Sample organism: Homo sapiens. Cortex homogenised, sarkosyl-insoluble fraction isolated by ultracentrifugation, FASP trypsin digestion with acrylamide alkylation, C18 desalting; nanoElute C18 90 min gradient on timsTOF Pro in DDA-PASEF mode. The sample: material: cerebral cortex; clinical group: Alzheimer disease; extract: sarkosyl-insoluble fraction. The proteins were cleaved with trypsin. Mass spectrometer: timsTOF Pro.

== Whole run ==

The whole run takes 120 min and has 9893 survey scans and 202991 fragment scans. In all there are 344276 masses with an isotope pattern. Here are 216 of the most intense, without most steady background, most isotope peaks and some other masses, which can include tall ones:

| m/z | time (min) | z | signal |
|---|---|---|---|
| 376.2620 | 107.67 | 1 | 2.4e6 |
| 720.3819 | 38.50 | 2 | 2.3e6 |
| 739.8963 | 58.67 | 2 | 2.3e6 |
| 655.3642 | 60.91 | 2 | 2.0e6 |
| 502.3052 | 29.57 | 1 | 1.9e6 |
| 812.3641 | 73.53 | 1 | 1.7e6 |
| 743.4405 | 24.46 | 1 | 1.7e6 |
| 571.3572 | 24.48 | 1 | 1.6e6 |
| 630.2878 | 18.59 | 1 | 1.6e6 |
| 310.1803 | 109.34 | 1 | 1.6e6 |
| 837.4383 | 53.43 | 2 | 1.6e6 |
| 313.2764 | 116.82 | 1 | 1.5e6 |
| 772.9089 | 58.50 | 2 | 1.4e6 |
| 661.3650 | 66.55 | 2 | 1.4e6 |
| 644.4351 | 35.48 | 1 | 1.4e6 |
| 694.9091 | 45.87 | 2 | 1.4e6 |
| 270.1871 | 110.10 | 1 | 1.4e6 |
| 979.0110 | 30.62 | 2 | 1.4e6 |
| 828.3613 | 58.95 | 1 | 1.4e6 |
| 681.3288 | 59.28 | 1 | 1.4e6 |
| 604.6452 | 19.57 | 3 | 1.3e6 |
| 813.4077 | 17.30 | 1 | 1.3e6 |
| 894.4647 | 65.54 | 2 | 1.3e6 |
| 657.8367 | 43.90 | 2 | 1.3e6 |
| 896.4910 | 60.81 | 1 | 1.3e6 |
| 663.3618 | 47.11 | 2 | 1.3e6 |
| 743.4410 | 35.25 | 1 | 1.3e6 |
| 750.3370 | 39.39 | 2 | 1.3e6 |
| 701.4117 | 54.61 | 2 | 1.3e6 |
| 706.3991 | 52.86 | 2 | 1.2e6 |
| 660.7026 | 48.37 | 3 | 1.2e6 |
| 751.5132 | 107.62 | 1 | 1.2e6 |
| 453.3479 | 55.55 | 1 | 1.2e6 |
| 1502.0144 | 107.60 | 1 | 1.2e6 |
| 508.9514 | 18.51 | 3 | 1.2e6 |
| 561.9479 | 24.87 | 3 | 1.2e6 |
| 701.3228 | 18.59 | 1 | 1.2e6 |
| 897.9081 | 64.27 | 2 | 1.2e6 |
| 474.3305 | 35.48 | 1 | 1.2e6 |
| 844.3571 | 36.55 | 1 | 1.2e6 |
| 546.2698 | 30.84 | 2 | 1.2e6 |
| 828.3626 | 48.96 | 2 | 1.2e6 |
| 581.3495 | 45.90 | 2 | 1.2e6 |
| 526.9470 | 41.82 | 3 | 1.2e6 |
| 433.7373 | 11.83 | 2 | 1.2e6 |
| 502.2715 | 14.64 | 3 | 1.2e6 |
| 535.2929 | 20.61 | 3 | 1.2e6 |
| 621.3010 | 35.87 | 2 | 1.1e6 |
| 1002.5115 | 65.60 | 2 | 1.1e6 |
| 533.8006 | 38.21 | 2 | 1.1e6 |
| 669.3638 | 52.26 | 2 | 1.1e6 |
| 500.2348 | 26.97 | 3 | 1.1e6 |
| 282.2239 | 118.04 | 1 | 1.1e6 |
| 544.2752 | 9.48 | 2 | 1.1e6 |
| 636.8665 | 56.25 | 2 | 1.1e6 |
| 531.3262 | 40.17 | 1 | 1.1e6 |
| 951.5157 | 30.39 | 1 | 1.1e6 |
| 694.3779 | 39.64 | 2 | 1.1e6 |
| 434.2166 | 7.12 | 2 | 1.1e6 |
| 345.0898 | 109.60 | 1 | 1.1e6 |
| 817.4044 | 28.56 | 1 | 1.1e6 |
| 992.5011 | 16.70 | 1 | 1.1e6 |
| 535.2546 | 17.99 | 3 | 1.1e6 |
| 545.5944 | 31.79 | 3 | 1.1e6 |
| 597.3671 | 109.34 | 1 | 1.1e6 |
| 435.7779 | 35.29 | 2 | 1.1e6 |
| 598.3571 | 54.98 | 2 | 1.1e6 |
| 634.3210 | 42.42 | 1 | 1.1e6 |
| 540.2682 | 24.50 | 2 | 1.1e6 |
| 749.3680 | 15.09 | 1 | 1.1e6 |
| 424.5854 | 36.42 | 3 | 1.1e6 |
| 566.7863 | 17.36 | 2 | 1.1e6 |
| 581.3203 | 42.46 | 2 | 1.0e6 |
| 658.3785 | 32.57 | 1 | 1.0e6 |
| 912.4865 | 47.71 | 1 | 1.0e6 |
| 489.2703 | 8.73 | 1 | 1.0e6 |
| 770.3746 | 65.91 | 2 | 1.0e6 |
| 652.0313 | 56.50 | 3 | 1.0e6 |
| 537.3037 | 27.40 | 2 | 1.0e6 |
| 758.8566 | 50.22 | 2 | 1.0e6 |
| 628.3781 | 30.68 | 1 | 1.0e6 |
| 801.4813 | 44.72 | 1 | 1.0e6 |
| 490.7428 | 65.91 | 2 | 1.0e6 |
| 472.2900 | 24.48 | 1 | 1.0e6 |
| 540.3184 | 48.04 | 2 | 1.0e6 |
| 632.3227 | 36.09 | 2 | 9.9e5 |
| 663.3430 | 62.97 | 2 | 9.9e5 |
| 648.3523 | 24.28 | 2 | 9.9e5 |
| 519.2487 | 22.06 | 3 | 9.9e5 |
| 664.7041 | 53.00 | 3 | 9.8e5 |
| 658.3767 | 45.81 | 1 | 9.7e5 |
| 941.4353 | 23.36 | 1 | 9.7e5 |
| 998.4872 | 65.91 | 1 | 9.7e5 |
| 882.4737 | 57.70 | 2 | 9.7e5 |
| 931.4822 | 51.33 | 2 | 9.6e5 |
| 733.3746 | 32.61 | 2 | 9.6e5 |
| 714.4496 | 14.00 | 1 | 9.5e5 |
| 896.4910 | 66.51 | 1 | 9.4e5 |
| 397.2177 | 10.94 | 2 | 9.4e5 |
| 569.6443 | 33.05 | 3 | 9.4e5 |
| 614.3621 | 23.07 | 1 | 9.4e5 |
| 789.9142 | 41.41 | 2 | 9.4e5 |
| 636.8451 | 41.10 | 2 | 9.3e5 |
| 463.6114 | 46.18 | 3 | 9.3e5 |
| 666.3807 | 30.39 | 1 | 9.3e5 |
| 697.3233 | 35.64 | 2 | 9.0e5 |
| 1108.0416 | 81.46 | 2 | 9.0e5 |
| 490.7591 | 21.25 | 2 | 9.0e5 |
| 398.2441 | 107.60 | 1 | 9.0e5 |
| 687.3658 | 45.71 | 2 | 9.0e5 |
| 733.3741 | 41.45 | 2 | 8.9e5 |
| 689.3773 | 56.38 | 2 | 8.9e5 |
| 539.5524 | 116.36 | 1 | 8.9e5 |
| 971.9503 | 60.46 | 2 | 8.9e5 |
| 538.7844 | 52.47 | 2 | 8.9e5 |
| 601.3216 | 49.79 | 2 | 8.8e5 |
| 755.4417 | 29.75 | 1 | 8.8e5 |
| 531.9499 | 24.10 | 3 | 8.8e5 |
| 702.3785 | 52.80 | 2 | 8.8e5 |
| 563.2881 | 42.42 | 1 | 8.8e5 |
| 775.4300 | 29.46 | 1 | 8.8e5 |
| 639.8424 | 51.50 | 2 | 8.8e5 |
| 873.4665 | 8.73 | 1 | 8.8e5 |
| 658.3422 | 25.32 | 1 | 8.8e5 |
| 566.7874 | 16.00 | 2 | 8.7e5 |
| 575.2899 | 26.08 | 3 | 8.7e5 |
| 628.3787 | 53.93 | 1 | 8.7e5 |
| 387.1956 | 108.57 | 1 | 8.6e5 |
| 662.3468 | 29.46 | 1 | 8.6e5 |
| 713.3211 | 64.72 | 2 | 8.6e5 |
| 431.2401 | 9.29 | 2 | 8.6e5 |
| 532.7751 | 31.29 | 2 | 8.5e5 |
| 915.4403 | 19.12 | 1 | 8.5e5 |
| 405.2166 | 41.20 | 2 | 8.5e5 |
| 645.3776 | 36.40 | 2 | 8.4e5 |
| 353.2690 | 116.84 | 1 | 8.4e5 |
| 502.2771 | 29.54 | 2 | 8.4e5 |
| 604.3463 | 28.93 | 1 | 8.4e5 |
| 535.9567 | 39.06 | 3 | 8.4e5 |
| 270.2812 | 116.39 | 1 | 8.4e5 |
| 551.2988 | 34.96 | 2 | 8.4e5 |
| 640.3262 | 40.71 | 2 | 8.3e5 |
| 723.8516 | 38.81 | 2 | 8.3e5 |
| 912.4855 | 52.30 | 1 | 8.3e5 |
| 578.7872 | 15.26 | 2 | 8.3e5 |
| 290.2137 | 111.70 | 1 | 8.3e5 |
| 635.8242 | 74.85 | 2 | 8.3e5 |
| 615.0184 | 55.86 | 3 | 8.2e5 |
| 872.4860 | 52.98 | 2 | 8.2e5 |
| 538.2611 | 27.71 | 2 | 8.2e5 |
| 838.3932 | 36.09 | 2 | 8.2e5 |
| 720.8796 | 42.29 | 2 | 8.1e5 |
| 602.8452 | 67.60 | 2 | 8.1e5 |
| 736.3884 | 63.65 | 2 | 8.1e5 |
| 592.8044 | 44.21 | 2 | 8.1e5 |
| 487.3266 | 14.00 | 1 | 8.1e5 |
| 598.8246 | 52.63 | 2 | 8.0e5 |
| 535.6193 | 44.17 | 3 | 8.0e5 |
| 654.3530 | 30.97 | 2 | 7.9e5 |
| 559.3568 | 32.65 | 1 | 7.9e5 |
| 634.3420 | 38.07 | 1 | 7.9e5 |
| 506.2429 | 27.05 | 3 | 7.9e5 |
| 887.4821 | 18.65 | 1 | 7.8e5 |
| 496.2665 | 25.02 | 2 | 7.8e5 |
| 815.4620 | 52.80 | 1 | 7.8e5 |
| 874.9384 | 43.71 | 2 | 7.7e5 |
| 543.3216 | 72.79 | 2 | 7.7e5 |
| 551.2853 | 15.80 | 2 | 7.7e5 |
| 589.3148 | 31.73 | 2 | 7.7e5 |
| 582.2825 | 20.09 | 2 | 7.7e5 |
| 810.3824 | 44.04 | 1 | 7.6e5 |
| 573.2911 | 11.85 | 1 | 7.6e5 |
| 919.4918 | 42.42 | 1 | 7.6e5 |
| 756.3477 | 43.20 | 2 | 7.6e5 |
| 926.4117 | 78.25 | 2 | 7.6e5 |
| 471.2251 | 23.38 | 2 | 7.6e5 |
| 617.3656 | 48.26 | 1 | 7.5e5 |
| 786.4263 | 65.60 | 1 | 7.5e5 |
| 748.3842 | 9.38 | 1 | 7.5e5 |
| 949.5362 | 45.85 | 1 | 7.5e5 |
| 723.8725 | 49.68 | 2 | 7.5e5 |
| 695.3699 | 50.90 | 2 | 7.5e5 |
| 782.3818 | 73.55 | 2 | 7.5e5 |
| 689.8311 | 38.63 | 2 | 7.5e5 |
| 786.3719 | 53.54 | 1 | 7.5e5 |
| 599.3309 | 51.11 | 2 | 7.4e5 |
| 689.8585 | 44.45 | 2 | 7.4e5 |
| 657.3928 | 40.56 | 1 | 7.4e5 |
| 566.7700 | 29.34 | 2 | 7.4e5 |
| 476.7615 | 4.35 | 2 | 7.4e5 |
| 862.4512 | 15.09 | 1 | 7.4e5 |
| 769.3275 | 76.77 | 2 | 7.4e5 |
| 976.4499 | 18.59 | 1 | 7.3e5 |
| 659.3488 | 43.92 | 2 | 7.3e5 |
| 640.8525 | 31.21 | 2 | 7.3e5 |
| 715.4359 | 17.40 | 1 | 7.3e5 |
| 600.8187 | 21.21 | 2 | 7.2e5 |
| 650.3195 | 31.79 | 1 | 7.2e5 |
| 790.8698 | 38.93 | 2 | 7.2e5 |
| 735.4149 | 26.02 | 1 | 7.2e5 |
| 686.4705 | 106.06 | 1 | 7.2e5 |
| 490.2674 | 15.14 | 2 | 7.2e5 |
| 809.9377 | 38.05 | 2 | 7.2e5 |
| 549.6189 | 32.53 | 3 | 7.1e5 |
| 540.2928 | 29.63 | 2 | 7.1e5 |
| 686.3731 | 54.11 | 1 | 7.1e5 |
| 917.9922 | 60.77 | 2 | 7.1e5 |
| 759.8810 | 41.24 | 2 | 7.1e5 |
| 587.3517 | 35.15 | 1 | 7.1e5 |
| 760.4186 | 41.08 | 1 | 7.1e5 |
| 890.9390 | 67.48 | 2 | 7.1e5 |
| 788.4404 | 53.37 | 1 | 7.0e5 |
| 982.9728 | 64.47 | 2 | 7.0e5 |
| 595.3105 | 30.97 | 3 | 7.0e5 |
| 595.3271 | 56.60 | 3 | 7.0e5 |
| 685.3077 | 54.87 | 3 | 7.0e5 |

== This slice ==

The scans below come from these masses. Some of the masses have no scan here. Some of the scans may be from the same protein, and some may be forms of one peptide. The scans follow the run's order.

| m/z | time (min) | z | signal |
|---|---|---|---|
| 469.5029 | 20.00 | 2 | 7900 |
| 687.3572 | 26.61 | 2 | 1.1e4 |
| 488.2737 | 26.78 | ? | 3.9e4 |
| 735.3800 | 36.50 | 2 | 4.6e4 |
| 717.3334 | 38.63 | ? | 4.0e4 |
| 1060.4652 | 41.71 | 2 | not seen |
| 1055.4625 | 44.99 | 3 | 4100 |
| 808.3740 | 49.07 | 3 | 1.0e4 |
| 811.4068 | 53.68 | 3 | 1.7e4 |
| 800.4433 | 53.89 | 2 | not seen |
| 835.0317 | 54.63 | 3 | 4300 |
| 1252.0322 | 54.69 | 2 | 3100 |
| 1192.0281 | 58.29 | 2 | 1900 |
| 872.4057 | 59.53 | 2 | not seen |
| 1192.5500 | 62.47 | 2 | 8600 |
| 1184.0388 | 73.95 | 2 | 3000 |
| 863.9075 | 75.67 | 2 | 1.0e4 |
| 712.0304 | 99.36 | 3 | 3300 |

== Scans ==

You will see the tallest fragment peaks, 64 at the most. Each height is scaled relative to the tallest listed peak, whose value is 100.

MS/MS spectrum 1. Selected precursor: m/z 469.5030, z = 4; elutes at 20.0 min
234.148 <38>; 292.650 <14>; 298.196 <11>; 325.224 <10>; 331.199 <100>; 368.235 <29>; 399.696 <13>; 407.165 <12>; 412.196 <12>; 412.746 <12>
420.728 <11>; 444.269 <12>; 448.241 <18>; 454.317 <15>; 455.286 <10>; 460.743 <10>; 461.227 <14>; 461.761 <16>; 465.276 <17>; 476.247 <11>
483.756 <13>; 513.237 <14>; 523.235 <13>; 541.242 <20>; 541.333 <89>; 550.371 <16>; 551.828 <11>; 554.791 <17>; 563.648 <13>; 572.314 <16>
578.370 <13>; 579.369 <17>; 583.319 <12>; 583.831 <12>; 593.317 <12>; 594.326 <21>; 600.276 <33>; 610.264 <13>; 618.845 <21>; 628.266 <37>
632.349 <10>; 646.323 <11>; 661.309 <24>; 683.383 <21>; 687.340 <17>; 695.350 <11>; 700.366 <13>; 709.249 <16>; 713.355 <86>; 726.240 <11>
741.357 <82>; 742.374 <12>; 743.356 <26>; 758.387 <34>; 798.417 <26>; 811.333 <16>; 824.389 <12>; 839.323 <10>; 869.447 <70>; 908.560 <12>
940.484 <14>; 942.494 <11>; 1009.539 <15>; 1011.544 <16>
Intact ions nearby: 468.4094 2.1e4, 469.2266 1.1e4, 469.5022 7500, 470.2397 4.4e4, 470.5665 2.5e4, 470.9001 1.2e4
ID: ADS[Phospho]RESLKPAAKPLPSK
Probability: 85%
Other possibilities: ADSRES[Phospho]LKPAAKPLPSK (confidence 5%)
From: Microtubule-associated protein 1B (MAP1B, P46821)
Peak labels under the best match:
ion	m/z
y2	234.15
y3	331.20
b4-H3PO4	412.20
b9-H3PO4^2+	483.76
b5-H3PO4	541.24
y5	541.33
b11-H3PO4^2+	554.79
y15^3+	563.65
int. PAAKPL	578.37
b12-H3PO4^2+	618.85
b6-H3PO4	628.27
b6	726.24
b7-H3PO4	741.36
a7	811.33
b7	839.32
b8-H3PO4	869.45
y9	908.56

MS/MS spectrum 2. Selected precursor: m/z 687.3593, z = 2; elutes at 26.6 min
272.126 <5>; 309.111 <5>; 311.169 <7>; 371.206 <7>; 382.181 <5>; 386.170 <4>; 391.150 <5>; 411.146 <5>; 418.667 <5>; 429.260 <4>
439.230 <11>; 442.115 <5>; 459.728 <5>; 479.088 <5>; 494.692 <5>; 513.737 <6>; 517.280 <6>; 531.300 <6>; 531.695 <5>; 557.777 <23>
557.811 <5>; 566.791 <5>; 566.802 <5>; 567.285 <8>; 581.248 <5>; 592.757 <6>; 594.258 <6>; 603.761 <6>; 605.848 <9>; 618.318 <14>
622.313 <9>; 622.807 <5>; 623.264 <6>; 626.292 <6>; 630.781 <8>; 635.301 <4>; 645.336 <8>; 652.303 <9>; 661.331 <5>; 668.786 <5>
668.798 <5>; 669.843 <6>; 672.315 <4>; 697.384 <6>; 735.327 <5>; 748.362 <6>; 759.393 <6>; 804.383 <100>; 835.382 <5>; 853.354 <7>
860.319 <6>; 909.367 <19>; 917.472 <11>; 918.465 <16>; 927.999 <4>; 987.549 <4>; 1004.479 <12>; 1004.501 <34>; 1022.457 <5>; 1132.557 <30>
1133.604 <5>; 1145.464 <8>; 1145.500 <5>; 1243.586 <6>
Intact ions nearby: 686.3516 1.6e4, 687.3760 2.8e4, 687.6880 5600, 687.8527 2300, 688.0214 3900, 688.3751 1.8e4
ID: LQQSIGETNVER
Probability: 99%
From: Zinc finger CCHC domain-containing protein 10 (ZCCHC10, Q8TBK6)
Peak labels:
ion	m/z
b4-H2O	439.23
y4	517.28
y10-H2O^2+	557.78
y10^2+	566.79
y5	618.32
y7	804.38
y8	917.47
y9	1004.50
y10	1132.56
y11-NH3	1243.59

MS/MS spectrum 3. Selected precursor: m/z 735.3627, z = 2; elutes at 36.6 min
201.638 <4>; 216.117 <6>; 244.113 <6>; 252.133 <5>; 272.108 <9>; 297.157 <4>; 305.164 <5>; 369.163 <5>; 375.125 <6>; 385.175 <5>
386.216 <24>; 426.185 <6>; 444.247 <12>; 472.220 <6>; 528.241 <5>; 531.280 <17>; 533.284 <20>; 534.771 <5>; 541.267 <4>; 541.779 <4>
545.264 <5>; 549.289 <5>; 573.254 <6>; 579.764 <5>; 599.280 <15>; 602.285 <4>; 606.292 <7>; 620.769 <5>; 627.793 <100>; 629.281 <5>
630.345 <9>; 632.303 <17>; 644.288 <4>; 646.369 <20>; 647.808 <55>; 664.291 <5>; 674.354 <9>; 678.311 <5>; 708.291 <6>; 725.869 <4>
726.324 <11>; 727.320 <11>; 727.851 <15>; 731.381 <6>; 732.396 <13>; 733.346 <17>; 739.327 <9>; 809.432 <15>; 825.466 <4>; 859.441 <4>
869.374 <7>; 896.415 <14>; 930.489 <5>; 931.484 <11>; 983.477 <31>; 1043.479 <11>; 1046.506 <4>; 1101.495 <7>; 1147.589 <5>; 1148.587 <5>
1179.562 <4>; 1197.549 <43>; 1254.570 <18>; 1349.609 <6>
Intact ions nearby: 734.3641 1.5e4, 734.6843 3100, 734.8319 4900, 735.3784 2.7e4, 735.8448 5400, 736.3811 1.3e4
ID: SKPC[Propionamide]C[Propionamide]YIFPGGR
Probability: 99%
From: Microtubule-associated protein 1B (MAP1B, P46821) (or a close relative)
Peak labels:
ion	m/z
y4	386.22
y5	533.28
y10^2+	627.79
y6	646.37
y7	809.43
int. PC[Propionamide]C[Propionamide]YIF	869.37
y8	983.48
y10	1254.57

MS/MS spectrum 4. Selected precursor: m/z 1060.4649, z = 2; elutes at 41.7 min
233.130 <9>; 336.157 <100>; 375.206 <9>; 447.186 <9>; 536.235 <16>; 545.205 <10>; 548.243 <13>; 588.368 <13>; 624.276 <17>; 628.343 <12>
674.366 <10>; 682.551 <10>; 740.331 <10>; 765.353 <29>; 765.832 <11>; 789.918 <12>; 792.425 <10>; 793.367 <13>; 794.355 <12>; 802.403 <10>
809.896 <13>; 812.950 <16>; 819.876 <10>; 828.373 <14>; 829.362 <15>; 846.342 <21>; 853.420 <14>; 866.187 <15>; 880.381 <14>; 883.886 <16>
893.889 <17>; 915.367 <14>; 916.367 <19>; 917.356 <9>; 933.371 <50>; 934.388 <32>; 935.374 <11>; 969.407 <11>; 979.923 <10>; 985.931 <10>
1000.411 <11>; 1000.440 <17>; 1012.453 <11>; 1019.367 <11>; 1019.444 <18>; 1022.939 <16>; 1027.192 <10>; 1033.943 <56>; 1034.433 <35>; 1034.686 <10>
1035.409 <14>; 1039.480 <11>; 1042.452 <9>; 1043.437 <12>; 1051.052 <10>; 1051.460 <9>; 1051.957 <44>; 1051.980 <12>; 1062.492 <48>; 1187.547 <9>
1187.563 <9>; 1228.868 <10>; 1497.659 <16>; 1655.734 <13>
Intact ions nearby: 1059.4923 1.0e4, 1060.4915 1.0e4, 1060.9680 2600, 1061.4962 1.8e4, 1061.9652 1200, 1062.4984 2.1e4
ID: TATC[Propionamide]HSSSSPPIDAASAEPYG
Probability: 90%
From: Microtubule-associated protein 1B (MAP1B, P46821)
Peak labels:
ion	m/z
y3	336.16
y4-H2O	447.19
y5	536.24
b15-H2O^2+	740.33
y8	765.35
b17^2+	828.37
b8	846.34
y9	880.38
b18-H2O^2+	883.89
b9-H2O	915.37
b9	933.37
b20^2+	1022.94
prec-H2O^2+	1051.46
prec-NH3^2+	1051.96
y12	1187.56
b15	1497.66
b17	1655.73

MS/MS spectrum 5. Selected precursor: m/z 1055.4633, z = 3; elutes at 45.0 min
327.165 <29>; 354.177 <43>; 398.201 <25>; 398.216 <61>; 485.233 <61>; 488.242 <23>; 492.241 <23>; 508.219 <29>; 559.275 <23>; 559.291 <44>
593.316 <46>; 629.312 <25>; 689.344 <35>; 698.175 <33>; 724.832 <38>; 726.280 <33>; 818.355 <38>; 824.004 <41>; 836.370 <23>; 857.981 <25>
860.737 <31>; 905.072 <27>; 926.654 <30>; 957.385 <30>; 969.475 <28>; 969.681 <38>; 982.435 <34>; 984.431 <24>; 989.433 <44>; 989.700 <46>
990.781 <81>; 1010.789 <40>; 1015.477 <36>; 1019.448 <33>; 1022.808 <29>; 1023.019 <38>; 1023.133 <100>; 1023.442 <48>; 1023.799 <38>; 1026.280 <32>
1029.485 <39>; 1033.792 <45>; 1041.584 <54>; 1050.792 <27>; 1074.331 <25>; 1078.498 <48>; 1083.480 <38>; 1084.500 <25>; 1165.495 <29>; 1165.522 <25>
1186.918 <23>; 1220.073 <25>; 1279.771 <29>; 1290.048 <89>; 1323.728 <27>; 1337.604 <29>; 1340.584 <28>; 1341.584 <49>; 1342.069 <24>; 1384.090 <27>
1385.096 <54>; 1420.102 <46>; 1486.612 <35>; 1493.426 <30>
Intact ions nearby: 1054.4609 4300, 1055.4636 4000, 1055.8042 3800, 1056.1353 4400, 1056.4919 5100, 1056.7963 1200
ID: TPQASTYSYETSDLC[Propionamide]YTAEKKS[Phospho]PSEAR
Probability: 80%
From: Microtubule-associated protein 1B (MAP1B, P46821), if the peptide is right
Peak labels:
ion	m/z
b3	327.17
b4	398.20
b5	485.23
y5	559.29
y11-H3PO4^2+	593.32
y6	726.28
b8-H2O	818.36
b8	836.37
b9-NH3	982.44
y25^3+	989.43
prec-H3PO4^3+	1022.81
y18^2+	1083.48
y10-NH3	1165.52
b21^2+	1220.07
y21^2+	1290.05
y22^2+	1340.58
y23^2+	1384.09
b26-H2O^2+	1486.61

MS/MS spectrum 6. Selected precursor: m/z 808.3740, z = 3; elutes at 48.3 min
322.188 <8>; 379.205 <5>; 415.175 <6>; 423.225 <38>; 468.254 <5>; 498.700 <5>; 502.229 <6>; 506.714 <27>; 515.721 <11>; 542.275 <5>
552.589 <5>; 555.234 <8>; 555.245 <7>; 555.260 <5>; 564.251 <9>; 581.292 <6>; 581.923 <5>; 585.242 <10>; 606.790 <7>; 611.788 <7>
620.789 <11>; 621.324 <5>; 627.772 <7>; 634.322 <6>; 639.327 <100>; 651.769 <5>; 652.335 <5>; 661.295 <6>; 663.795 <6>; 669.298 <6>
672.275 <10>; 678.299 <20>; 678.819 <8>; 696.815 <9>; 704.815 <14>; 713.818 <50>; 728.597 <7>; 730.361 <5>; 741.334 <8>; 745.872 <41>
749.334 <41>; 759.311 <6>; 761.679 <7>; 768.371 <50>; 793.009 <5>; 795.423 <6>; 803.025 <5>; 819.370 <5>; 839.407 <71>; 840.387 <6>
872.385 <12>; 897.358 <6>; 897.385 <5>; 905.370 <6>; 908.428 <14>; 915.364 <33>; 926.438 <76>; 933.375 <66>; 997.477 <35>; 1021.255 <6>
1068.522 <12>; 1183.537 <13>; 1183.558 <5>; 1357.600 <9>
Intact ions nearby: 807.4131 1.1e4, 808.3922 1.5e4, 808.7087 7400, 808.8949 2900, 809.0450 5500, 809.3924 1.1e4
Against scan 4, the neutral mass is about 303.18 Da heavier. Shared peaks include that scan's b9. Moved by the same mass: that scan's y3 to 639.33 (y5 here), y5 to 839.41 (y7 here), y8 to 1068.52 (y10 here).
ID: TATC[Propionamide]HSSSSPPIDAASAEPYGFR
Probability: 99%
From: Microtubule-associated protein 1B (MAP1B, P46821)
Peak labels:
ion	m/z
y2	322.19
y3	379.21
int. PPID	423.23
b10-H2O^2+	506.71
b10^2+	515.72
y4	542.28
b11-H2O^2+	555.23
b11^2+	564.25
b5	585.24
b12-H2O^2+	611.79
b12^2+	620.79
y5	639.33
b13-H2O^2+	669.30
b6	672.28
b13^2+	678.30
b14-H2O^2+	704.82
b14^2+	713.82
y14^2+	745.87
b15^2+	749.33
b7	759.31
y6	768.37
b17-H2O^2+	819.37
y7	839.41
y8-H2O	908.43
b9-H2O	915.36
y8	926.44
b9	933.38
y9	997.48
y10	1068.52
y11	1183.54

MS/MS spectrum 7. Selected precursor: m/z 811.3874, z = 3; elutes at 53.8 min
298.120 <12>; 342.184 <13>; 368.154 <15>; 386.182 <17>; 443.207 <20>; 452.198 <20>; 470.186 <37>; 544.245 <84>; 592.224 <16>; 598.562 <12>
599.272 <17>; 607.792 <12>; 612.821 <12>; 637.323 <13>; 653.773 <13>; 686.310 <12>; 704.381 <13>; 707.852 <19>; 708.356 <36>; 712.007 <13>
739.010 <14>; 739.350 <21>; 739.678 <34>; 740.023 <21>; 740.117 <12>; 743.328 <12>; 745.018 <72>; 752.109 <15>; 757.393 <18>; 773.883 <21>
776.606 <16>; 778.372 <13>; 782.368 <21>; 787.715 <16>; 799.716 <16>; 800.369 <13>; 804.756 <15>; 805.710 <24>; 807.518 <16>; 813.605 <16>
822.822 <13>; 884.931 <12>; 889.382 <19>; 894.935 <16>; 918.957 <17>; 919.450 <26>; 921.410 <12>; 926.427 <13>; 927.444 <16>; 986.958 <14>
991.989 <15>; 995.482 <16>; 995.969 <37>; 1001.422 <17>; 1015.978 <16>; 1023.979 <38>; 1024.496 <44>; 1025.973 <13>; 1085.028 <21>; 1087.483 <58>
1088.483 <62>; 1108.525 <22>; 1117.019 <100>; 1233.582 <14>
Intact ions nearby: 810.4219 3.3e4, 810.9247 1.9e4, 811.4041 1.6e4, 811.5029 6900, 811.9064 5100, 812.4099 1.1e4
ID: AQWGSNM[Oxidation]QVTLIPTHDSEVM[Oxidation]R
Probability: 90%
From: Microtubule-associated protein 1B (MAP1B, P46821)
Peak labels:
ion	m/z
y6-NH3^2+	368.15
b3	386.18
b4	443.21
y9^2+	544.25
y12^2+	707.85
y19^3+	745.02
y13^2+	757.39
prec-NH3^3+	805.71
y7	889.38
y15^2+	894.94
y8-CH4SO	926.43
y17-NH3^2+	986.96
y18-CH4SO^2+	991.99
b9-NH3	1001.42
y18^2+	1023.98
y19-CH4SO^2+	1085.03
y9	1087.48
y9 13C	1088.48
y19^2+	1117.02

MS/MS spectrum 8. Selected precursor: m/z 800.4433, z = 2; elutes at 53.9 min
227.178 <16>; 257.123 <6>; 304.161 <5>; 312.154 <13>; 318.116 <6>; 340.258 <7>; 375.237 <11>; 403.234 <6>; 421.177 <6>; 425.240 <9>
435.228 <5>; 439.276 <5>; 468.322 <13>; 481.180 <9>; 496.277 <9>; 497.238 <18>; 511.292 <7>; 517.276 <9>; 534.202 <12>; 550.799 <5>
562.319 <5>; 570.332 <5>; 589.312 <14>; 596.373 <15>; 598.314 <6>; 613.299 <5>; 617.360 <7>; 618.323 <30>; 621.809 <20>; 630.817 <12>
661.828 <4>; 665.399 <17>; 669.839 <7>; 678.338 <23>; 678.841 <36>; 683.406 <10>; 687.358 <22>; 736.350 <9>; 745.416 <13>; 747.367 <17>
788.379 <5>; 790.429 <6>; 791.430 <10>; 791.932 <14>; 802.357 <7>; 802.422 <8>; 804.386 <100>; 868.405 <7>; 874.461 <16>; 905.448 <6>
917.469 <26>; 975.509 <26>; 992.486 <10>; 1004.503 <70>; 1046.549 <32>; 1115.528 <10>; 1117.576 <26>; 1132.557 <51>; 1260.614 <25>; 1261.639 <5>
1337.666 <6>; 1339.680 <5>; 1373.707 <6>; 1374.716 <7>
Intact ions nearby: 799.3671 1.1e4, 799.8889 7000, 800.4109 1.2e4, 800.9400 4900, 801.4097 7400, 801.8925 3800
Relative to scan 2, the neutral mass is about 226.17 Da heavier. Recurring here: that scan's y4, y5, y7, y8, y9 and y10.
ID: LLLQQSIGETNVER
Probability: 99%
From: Zinc finger CCHC domain-containing protein 10 (ZCCHC10, Q8TBK6)
Peak labels:
ion	m/z
b2	227.18
int. QQ	257.12
y2	304.16
b3	340.26
y3	403.23
b4	468.32
y4	517.28
b5	596.37
y5	618.32
y11-H2O^2+	621.81
y11^2+	630.82
b6-H2O	665.40
y12-H2O^2+	678.34
y12-NH3^2+	678.84
b6	683.41
y12^2+	687.36
y6	747.37
prec-H2O^2+	791.43
prec-NH3^2+	791.93
y7	804.39
y8	917.47
y9	1004.50
y10-NH3	1115.53
y10	1132.56
y11	1260.61
y12	1373.71
y12 13C	1374.72
Likely interfering peptide: EMGYAATEQEISLR/2 at m/z 799.39, with y3 375.24, b4 481.18, y5 617.36, y7 874.46, y8 975.51, y9 1046.55, y12 1337.67

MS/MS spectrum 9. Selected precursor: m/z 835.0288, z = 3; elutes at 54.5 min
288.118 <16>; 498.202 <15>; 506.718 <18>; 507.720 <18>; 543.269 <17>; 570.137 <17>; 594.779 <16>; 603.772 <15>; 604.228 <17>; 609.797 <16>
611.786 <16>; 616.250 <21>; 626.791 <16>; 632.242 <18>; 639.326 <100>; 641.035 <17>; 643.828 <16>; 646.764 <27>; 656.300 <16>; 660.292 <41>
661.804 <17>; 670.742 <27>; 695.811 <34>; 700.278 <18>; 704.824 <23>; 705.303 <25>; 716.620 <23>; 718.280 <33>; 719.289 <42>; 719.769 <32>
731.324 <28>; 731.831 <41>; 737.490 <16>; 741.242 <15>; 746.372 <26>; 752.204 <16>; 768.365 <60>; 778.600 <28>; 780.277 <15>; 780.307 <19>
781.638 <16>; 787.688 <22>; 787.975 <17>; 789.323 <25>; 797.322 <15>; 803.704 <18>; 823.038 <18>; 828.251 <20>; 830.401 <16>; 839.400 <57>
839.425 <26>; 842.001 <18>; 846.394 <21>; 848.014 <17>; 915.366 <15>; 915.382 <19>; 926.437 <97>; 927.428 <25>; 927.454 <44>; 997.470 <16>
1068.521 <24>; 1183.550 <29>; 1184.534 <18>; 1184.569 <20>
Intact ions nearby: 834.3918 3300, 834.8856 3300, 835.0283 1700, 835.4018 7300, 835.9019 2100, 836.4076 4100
ID: TATC[Propionamide]HSSSS[Phospho]PPIDAASAEPYGFR
Probability: 30%
Other possibilities: T[Phospho]ATC[Propionamide]HSSSSPPIDAASAEPYGFR (confidence 20%); TATC[Propionamide]HSSS[Phospho]SPPIDAASAEPYGFR (confidence 10%); TATC[Propionamide]HS[Phospho]SSSPPIDAASAEPYGFR (confidence 10%)
From: Microtubule-associated protein 1B (MAP1B, P46821), if the peptide is right
Peak labels under the best match:
ion	m/z
int. SAE	288.12
b10-H3PO4^2+	506.72
b11^2+	604.23
b12-H3PO4^2+	611.79
y5	639.33
b14-H3PO4^2+	704.82
b13^2+	718.28
y6	768.37
b15-H2O^2+	780.31
b15^2+	789.32
y7	839.40
b9-H3PO4	915.37
y8	926.44
y9	997.47
y10	1068.52
y11	1183.55

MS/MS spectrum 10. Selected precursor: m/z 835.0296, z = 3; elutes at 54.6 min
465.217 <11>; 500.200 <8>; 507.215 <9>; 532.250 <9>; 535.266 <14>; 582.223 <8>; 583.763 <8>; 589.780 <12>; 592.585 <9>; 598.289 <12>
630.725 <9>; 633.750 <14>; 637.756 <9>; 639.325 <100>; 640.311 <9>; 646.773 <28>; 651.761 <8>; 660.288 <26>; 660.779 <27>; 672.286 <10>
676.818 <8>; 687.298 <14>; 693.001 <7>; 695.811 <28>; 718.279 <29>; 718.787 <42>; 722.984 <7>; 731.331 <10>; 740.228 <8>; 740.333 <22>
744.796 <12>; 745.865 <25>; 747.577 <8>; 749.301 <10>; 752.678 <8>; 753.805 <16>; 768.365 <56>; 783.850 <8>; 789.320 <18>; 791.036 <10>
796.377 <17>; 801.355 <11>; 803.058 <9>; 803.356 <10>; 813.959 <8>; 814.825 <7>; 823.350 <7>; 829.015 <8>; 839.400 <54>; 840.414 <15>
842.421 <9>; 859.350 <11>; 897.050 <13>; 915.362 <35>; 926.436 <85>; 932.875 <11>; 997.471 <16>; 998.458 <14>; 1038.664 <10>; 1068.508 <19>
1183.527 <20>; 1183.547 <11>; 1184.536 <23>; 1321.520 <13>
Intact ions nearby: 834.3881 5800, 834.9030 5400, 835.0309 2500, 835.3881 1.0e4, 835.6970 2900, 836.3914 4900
ID: TATC[Propionamide]HSSSS[Phospho]PPIDAASAEPYGFR
Probability: 35%
Other possibilities: TATC[Propionamide]HSS[Phospho]SSPPIDAASAEPYGFR (confidence 15%); TATC[Propionamide]HSSS[Phospho]SPPIDAASAEPYGFR (confidence 15%); T[Phospho]ATC[Propionamide]HSSSSPPIDAASAEPYGFR (confidence 10%)
From: Microtubule-associated protein 1B (MAP1B, P46821), if the peptide is right
Peak labels under the best match:
ion	m/z
y11-NH3^2+	583.76
y5	639.33
y12-NH3^2+	640.31
b12-H2O^2+	651.76
b12^2+	660.78
b6	672.29
b13^2+	718.28
b13^2+ 13C	718.79
b15-H3PO4^2+	740.33
b14-H2O^2+	744.80
y14^2+	745.87
b14^2+	753.81
y6	768.37
b16-H3PO4^2+	783.85
b15^2+	789.32
prec-H2O^3+	829.02
y7	839.40
b17-H2O^2+	859.35
b9-H3PO4	915.36
y8	926.44
b18^2+	932.88
y9	997.47
y10	1068.51
y11	1183.55

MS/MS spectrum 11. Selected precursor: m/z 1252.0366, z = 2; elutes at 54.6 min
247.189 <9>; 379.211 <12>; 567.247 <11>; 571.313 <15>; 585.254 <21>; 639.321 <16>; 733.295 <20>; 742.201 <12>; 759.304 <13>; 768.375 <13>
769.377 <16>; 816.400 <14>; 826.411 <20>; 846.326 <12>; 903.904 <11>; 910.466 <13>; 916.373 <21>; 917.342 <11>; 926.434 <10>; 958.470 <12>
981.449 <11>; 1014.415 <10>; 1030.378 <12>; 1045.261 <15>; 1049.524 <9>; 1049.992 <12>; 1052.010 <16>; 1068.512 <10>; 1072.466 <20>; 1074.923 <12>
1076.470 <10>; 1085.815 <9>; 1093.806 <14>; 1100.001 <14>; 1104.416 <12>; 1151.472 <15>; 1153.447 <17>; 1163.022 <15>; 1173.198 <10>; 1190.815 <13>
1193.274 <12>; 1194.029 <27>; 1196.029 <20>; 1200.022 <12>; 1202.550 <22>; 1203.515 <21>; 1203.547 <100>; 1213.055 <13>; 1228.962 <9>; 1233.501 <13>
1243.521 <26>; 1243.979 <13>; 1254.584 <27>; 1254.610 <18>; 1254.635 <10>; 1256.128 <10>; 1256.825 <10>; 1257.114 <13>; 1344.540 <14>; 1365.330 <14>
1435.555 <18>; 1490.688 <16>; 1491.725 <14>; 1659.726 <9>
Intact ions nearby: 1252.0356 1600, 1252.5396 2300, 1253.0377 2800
Relative to scan 6, the neutral mass is about 79.96 Da heavier. Shared peaks include scan 6's b5, b7, y3, y5, y6, y8 and y10.
ID: TATC[Propionamide]HSSSS[Phospho]PPIDAASAEPYGFR
Probability: 60%
Other possibilities: TATC[Propionamide]HSSS[Phospho]SPPIDAASAEPYGFR (confidence 10%); TATC[Propionamide]HS[Phospho]SSSPPIDAASAEPYGFR (confidence 5%)
From: Microtubule-associated protein 1B (MAP1B, P46821), if the peptide is right
Peak labels under the best match:
ion	m/z
y3	379.21
b5	585.25
y5	639.32
b7	759.30
y6	768.38
b8	846.33
y8	926.43
y10	1068.51
prec-NH3^2+	1243.52
b13	1435.56

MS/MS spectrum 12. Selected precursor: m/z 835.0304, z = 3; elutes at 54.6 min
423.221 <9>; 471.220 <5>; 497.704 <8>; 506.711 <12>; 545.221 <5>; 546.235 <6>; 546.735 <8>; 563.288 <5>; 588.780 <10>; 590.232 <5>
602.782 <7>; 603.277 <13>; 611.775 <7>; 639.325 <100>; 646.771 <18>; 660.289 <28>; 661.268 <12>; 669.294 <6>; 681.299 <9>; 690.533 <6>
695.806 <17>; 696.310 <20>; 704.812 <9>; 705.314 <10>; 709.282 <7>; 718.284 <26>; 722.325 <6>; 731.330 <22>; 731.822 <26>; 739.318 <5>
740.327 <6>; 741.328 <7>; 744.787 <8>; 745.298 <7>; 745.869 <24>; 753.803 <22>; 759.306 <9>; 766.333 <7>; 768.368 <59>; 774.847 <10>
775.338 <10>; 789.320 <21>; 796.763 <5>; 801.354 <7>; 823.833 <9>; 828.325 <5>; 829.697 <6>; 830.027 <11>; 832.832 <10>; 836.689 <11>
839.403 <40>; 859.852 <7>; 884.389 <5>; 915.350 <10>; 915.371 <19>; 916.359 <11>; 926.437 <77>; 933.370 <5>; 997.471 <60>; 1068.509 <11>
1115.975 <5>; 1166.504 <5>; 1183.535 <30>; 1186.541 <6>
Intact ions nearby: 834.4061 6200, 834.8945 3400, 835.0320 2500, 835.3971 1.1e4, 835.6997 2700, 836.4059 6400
Against scan 6, this peptide measures about 79.97 Da heavier. The peaks in common include scan 6's y5, y6, y7, y8, y9, y10, y11 and y14^2+. Moved by the same mass, divided by the ion's charge: that scan's b13^2+ to 718.28, b14^2+ to 753.80, b15^2+ to 789.32.
ID: TATC[Propionamide]HSSSS[Phospho]PPIDAASAEPYGFR
Probability: 55%
Other possibilities: TATC[Propionamide]HSSS[Phospho]SPPIDAASAEPYGFR (confidence 20%); T[Phospho]ATC[Propionamide]HSSSSPPIDAASAEPYGFR (confidence 10%); TATC[Propionamide]HS[Phospho]SSSPPIDAASAEPYGFR (confidence 5%)
From: Microtubule-associated protein 1B (MAP1B, P46821)
Peak labels under the best match:
ion	m/z
int. PPID	423.22
b10-H3PO4^2+	506.71
b12-H3PO4^2+	611.78
y5	639.33
b13-H3PO4^2+	669.29
b14-H3PO4^2+	704.81
b14-H3PO4^2+ 13C	705.31
b13-H2O^2+	709.28
b13^2+	718.28
b15-H3PO4^2+	740.33
b14-H2O^2+	744.79
y14^2+	745.87
b14^2+	753.80
b7	759.31
y6	768.37
b15^2+	789.32
b16-H2O^2+	823.83
b8-H2O	828.33
b16^2+	832.83
y7	839.40
b9-H3PO4	915.37
y8	926.44
y9	997.47
y10	1068.51
b22-H3PO4^2+	1115.98
y11-NH3	1166.50
y11	1183.54

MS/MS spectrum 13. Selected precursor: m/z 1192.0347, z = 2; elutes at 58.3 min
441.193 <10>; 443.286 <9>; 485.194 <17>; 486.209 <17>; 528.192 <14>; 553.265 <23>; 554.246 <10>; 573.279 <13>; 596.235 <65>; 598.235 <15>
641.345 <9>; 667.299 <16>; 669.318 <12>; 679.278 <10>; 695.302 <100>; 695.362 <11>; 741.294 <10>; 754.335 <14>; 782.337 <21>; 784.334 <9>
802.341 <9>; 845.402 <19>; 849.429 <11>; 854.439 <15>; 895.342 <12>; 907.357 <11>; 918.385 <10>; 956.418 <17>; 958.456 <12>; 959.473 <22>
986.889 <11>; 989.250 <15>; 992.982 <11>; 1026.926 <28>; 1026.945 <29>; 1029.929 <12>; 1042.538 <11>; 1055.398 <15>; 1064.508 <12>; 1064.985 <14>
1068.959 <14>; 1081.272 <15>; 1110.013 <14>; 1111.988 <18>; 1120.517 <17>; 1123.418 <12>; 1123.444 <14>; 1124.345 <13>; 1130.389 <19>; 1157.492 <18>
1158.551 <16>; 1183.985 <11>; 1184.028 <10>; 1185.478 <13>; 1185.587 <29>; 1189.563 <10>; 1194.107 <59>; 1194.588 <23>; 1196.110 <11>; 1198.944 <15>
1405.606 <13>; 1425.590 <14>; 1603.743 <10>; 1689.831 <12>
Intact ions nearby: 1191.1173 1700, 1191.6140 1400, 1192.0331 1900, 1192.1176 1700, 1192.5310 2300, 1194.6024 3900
ID: [Gln->pyro-Glu]-QGSPDQVSPVSEM[Oxidation]TSTSLYQDK
Probability: 90%
From: Microtubule-associated protein 1B (MAP1B, P46821)
Peak labels:
ion	m/z
y4	553.27
b6	596.24
b7	695.30
b8	782.34
y7	854.44
y17^2+	958.46
y19^2+	1064.51
y10	1189.56
y12	1405.61
b14-NH3	1425.59

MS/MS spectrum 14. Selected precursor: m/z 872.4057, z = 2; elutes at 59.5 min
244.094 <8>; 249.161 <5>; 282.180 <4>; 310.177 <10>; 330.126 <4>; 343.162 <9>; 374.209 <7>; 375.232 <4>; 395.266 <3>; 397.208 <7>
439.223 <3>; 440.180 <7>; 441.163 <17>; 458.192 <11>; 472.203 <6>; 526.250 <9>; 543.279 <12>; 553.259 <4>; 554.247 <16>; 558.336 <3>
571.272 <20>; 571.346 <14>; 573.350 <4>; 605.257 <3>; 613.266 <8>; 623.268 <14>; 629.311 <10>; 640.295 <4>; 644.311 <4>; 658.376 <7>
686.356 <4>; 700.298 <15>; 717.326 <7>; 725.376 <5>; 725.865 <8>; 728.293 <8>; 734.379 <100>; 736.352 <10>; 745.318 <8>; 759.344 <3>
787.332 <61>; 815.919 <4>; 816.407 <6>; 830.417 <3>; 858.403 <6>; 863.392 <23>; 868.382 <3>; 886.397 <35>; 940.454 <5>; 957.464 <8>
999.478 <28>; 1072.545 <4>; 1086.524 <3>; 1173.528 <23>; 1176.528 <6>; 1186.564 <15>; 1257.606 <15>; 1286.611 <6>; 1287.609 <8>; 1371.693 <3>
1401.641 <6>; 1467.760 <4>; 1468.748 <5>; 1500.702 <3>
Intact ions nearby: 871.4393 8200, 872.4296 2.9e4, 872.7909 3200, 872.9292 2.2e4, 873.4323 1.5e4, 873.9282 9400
ID: QDVDLC[Propionamide]LVSSC[Propionamide]EYK
Probability: 99%
From: Microtubule-associated protein 1B (MAP1B, P46821)
Peak labels:
ion	m/z
b2	244.09
y2	310.18
b3	343.16
y3	439.22
b4-H2O	440.18
b4-NH3	441.16
b4	458.19
a5	543.28
b5-H2O	553.26
b5-NH3	554.25
b5	571.27
y4	613.27
y5	700.30
a6	717.33
b6-NH3	728.29
b6	745.32
y6	787.33
b7	858.40
prec-H2O^2+	863.39
y7-H2O	868.38
y7	886.40
b8-NH3	940.45
b8	957.46
y8	999.48
y9	1173.53
y10	1286.61
y10 13C	1287.61
y11	1401.64
y12	1500.70

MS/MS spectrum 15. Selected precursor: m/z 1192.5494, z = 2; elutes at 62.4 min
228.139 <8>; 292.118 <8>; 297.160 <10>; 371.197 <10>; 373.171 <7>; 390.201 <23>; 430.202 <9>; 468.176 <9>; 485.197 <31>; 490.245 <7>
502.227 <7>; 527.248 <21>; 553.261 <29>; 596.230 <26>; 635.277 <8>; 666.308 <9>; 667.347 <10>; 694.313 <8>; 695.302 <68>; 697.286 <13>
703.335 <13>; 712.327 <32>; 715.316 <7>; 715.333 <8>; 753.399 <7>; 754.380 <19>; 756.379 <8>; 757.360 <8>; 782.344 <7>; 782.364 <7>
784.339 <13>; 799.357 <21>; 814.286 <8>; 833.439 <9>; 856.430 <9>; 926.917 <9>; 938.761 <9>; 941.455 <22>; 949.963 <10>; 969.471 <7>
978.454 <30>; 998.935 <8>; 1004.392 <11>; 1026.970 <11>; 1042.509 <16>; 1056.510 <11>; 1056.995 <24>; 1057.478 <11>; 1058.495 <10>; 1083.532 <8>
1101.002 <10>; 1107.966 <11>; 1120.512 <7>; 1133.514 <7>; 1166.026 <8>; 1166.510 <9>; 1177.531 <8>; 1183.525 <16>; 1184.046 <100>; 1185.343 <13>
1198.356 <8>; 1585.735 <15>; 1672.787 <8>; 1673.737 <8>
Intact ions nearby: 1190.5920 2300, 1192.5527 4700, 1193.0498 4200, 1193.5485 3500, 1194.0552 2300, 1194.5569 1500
ID: QGSPDQVSPVSEMTSTSLYQDK
Probability: 90%
From: Microtubule-associated protein 1B (MAP1B, P46821)
Peak labels:
ion	m/z
y3-NH3	373.17
y3	390.20
b5-NH3	468.18
b5	485.20
int. PDQVS	527.25
y4	553.26
b6-NH3	596.23
b7-H2O	694.31
y12^2+	695.30
b7	712.33
b8-NH3	782.34
b8	799.36
y8	941.46
b10-NH3	978.45
y9	1042.51
y19^2+	1056.51
prec-H2O^2+	1183.53
prec-NH3^2+	1184.05
y14	1585.74
y15	1672.79

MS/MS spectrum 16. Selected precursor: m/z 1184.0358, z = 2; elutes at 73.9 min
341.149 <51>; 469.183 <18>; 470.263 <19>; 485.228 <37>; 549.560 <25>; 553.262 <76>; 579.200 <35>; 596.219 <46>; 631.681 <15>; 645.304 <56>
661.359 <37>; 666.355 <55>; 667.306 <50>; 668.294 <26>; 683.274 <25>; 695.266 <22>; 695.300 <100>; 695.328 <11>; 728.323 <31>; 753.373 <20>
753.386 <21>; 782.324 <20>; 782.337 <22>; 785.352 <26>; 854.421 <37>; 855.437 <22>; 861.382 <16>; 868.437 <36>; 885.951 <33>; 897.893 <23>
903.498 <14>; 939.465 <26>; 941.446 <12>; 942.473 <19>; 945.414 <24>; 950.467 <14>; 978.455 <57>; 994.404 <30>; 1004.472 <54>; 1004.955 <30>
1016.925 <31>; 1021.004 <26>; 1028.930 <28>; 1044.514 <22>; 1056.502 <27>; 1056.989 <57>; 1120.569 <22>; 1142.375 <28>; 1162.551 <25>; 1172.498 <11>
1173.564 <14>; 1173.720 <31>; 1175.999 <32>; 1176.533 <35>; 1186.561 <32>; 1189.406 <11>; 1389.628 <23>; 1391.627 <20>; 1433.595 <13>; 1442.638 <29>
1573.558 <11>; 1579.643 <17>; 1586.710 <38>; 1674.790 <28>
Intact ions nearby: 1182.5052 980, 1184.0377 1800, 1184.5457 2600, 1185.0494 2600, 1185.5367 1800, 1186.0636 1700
Compared with scan 13, this peptide measures about 16.00 Da lighter. Shared peaks include that scan's b7, b8, y4 and y7. Moved by the same mass, divided by the ion's charge: that scan's y10 to 1173.56, y12 to 1389.63, y17^2+ to 950.47, y19^2+ to 1056.50.
ID: [Gln->pyro-Glu]-QGSPDQVSPVSEMTSTSLYQDK
Probability: 99%
From: Microtubule-associated protein 1B (MAP1B, P46821)
Peak labels:
ion	m/z
int. PDQ	341.15
y4	553.26
b6-NH3	579.20
b6	596.22
y5	666.36
a7	667.31
b7	695.30
y6	753.37
b8	782.34
y7	854.42
b9-H2O	861.38
y8	941.45
y17^2+	950.47
b10	978.46
y19^2+	1056.50
y10	1173.56
b12-H2O	1176.53
y12	1389.63

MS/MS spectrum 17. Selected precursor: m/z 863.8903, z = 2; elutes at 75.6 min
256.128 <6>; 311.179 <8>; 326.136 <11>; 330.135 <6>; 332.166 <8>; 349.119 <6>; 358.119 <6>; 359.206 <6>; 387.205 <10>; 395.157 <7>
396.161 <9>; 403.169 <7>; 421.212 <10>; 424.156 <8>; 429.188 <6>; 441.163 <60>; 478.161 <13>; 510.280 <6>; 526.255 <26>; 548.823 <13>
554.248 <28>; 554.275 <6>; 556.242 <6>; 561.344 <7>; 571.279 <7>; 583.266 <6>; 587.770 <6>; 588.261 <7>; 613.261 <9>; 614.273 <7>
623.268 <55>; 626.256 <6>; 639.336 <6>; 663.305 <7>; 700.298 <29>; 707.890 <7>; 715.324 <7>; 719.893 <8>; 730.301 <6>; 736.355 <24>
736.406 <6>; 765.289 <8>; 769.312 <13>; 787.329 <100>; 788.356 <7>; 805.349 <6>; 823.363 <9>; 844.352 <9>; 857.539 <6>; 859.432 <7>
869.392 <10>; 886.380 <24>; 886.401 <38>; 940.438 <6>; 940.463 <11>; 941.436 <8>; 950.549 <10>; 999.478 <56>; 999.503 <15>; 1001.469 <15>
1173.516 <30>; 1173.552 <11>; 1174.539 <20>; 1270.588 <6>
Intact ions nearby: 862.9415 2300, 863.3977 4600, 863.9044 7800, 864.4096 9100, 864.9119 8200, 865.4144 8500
Against scan 14, this peptide measures about 17.03 Da lighter. Recurring here: that scan's y4, y5, y6, y7, y8 and y9. Shifted by that mass: that scan's b3 to 326.14, b4 to 441.16, b5 to 554.25, b8 to 940.44.
ID: [Gln->pyro-Glu]-QDVDLC[Propionamide]LVSSC[Propionamide]EYK
Probability: 99%
From: Microtubule-associated protein 1B (MAP1B, P46821)
Peak labels:
ion	m/z
b3	326.14
int. SSC[Propionamide]	349.12
int. C[Propionamide]LV	387.21
y3-H2O	421.21
b4	441.16
int. SSC[Propionamide]E	478.16
a5	526.26
b5	554.25
y4	613.26
y5	700.30
y6-H2O	769.31
y6	787.33
b7-H2O	823.36
y7	886.40
b8	940.44
y8	999.48
y9	1173.52

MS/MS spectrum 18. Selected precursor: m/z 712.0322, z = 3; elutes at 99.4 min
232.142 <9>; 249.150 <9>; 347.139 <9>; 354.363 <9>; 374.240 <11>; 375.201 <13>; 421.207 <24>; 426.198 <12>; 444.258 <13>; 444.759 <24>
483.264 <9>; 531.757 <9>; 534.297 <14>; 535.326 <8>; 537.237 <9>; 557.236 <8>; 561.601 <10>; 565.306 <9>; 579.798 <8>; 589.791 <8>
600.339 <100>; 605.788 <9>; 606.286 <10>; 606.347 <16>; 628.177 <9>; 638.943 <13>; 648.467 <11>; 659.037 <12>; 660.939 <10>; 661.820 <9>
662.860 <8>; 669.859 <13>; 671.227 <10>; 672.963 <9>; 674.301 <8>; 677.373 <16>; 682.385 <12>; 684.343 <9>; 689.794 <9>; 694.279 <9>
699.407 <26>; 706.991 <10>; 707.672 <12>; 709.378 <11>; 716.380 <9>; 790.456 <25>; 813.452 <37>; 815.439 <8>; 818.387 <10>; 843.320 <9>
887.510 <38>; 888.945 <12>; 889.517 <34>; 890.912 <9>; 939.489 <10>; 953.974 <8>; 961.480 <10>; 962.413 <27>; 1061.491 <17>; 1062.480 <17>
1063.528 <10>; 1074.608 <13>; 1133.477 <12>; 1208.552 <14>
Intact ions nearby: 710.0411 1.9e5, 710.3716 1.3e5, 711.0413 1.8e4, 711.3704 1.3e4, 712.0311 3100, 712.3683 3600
ID: NLISPDLGVVFLNVPENLK plus an iron(III) ion in place of three protons (+52.911 Da), site not determined
Probability: 40%
From: Microtubule-associated protein 1B (MAP1B, P46821), if the peptide is right
Peak labels:
ion	m/z
y3	374.24
int. FLN	375.20
y5	600.34
y6-NH3	682.39
y6	699.41
y7	813.45
y17^2+	953.97
b9	962.41
b10	1061.49
b11	1208.55

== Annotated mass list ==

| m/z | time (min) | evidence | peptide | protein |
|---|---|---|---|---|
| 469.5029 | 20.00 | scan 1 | ADS[Phospho]RESLKPAAKPLPSK (site uncertain) | MAP1B |
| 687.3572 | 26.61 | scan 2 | LQQSIGETNVER | ZCCHC10 |
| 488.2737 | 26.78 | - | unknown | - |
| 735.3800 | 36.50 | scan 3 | SKPC[Propionamide]C[Propionamide]YIFPGGR | MAP1B (or a close relative) |
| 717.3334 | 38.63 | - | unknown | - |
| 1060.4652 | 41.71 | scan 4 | TATC[Propionamide]HSSSSPPIDAASAEPYG | MAP1B |
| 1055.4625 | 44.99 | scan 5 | TPQASTYSYETSDLC[Propionamide]YTAEKKS[Phospho]PSEAR (uncertain) | MAP1B, if the peptide is right |
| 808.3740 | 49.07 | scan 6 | TATC[Propionamide]HSSSSPPIDAASAEPYGFR | MAP1B |
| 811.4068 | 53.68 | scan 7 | AQWGSNM[Oxidation]QVTLIPTHDSEVM[Oxidation]R | MAP1B |
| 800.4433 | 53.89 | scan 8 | LLLQQSIGETNVER | ZCCHC10 |
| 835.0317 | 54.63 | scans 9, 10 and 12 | TATC[Propionamide]HSSSS[Phospho]PPIDAASAEPYGFR (site uncertain) | MAP1B |
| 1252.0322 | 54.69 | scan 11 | TATC[Propionamide]HSSSS[Phospho]PPIDAASAEPYGFR (uncertain) | MAP1B, if the peptide is right |
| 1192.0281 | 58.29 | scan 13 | [Gln->pyro-Glu]-QGSPDQVSPVSEM[Oxidation]TSTSLYQDK | MAP1B |
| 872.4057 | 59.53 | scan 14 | QDVDLC[Propionamide]LVSSC[Propionamide]EYK | MAP1B |
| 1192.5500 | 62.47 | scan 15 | QGSPDQVSPVSEMTSTSLYQDK | MAP1B |
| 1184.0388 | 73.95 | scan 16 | [Gln->pyro-Glu]-QGSPDQVSPVSEMTSTSLYQDK | MAP1B |
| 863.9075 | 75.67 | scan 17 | [Gln->pyro-Glu]-QDVDLC[Propionamide]LVSSC[Propionamide]EYK | MAP1B |
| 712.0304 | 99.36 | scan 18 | NLISPDLGVVFLNVPENLK with an iron(III) ion in place of three protons (+52.911 Da); the site is not settled (only a guess) | MAP1B, if the peptide is right |

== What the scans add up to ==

- Scans 1, 3, 4, 6, 7, 12, 13, 14, 15, 16 and 17: 7 peptides of Microtubule-associated protein 1B (MAP1B, P46821). These scans cover residues 258-269, 539-555, 1436-1457, 1811-1833, 2078-2091 and 2410-2430 of its 2468 residues. 1 of the peptides could also come from a close relative. Scans 5, 9, 10, 11 and 18 may belong here too.
- Scans 2 and 8: 2 peptides of Zinc finger CCHC domain-containing protein 10 (ZCCHC10, Q8TBK6). These scans cover residues 85-98 of its 192 residues.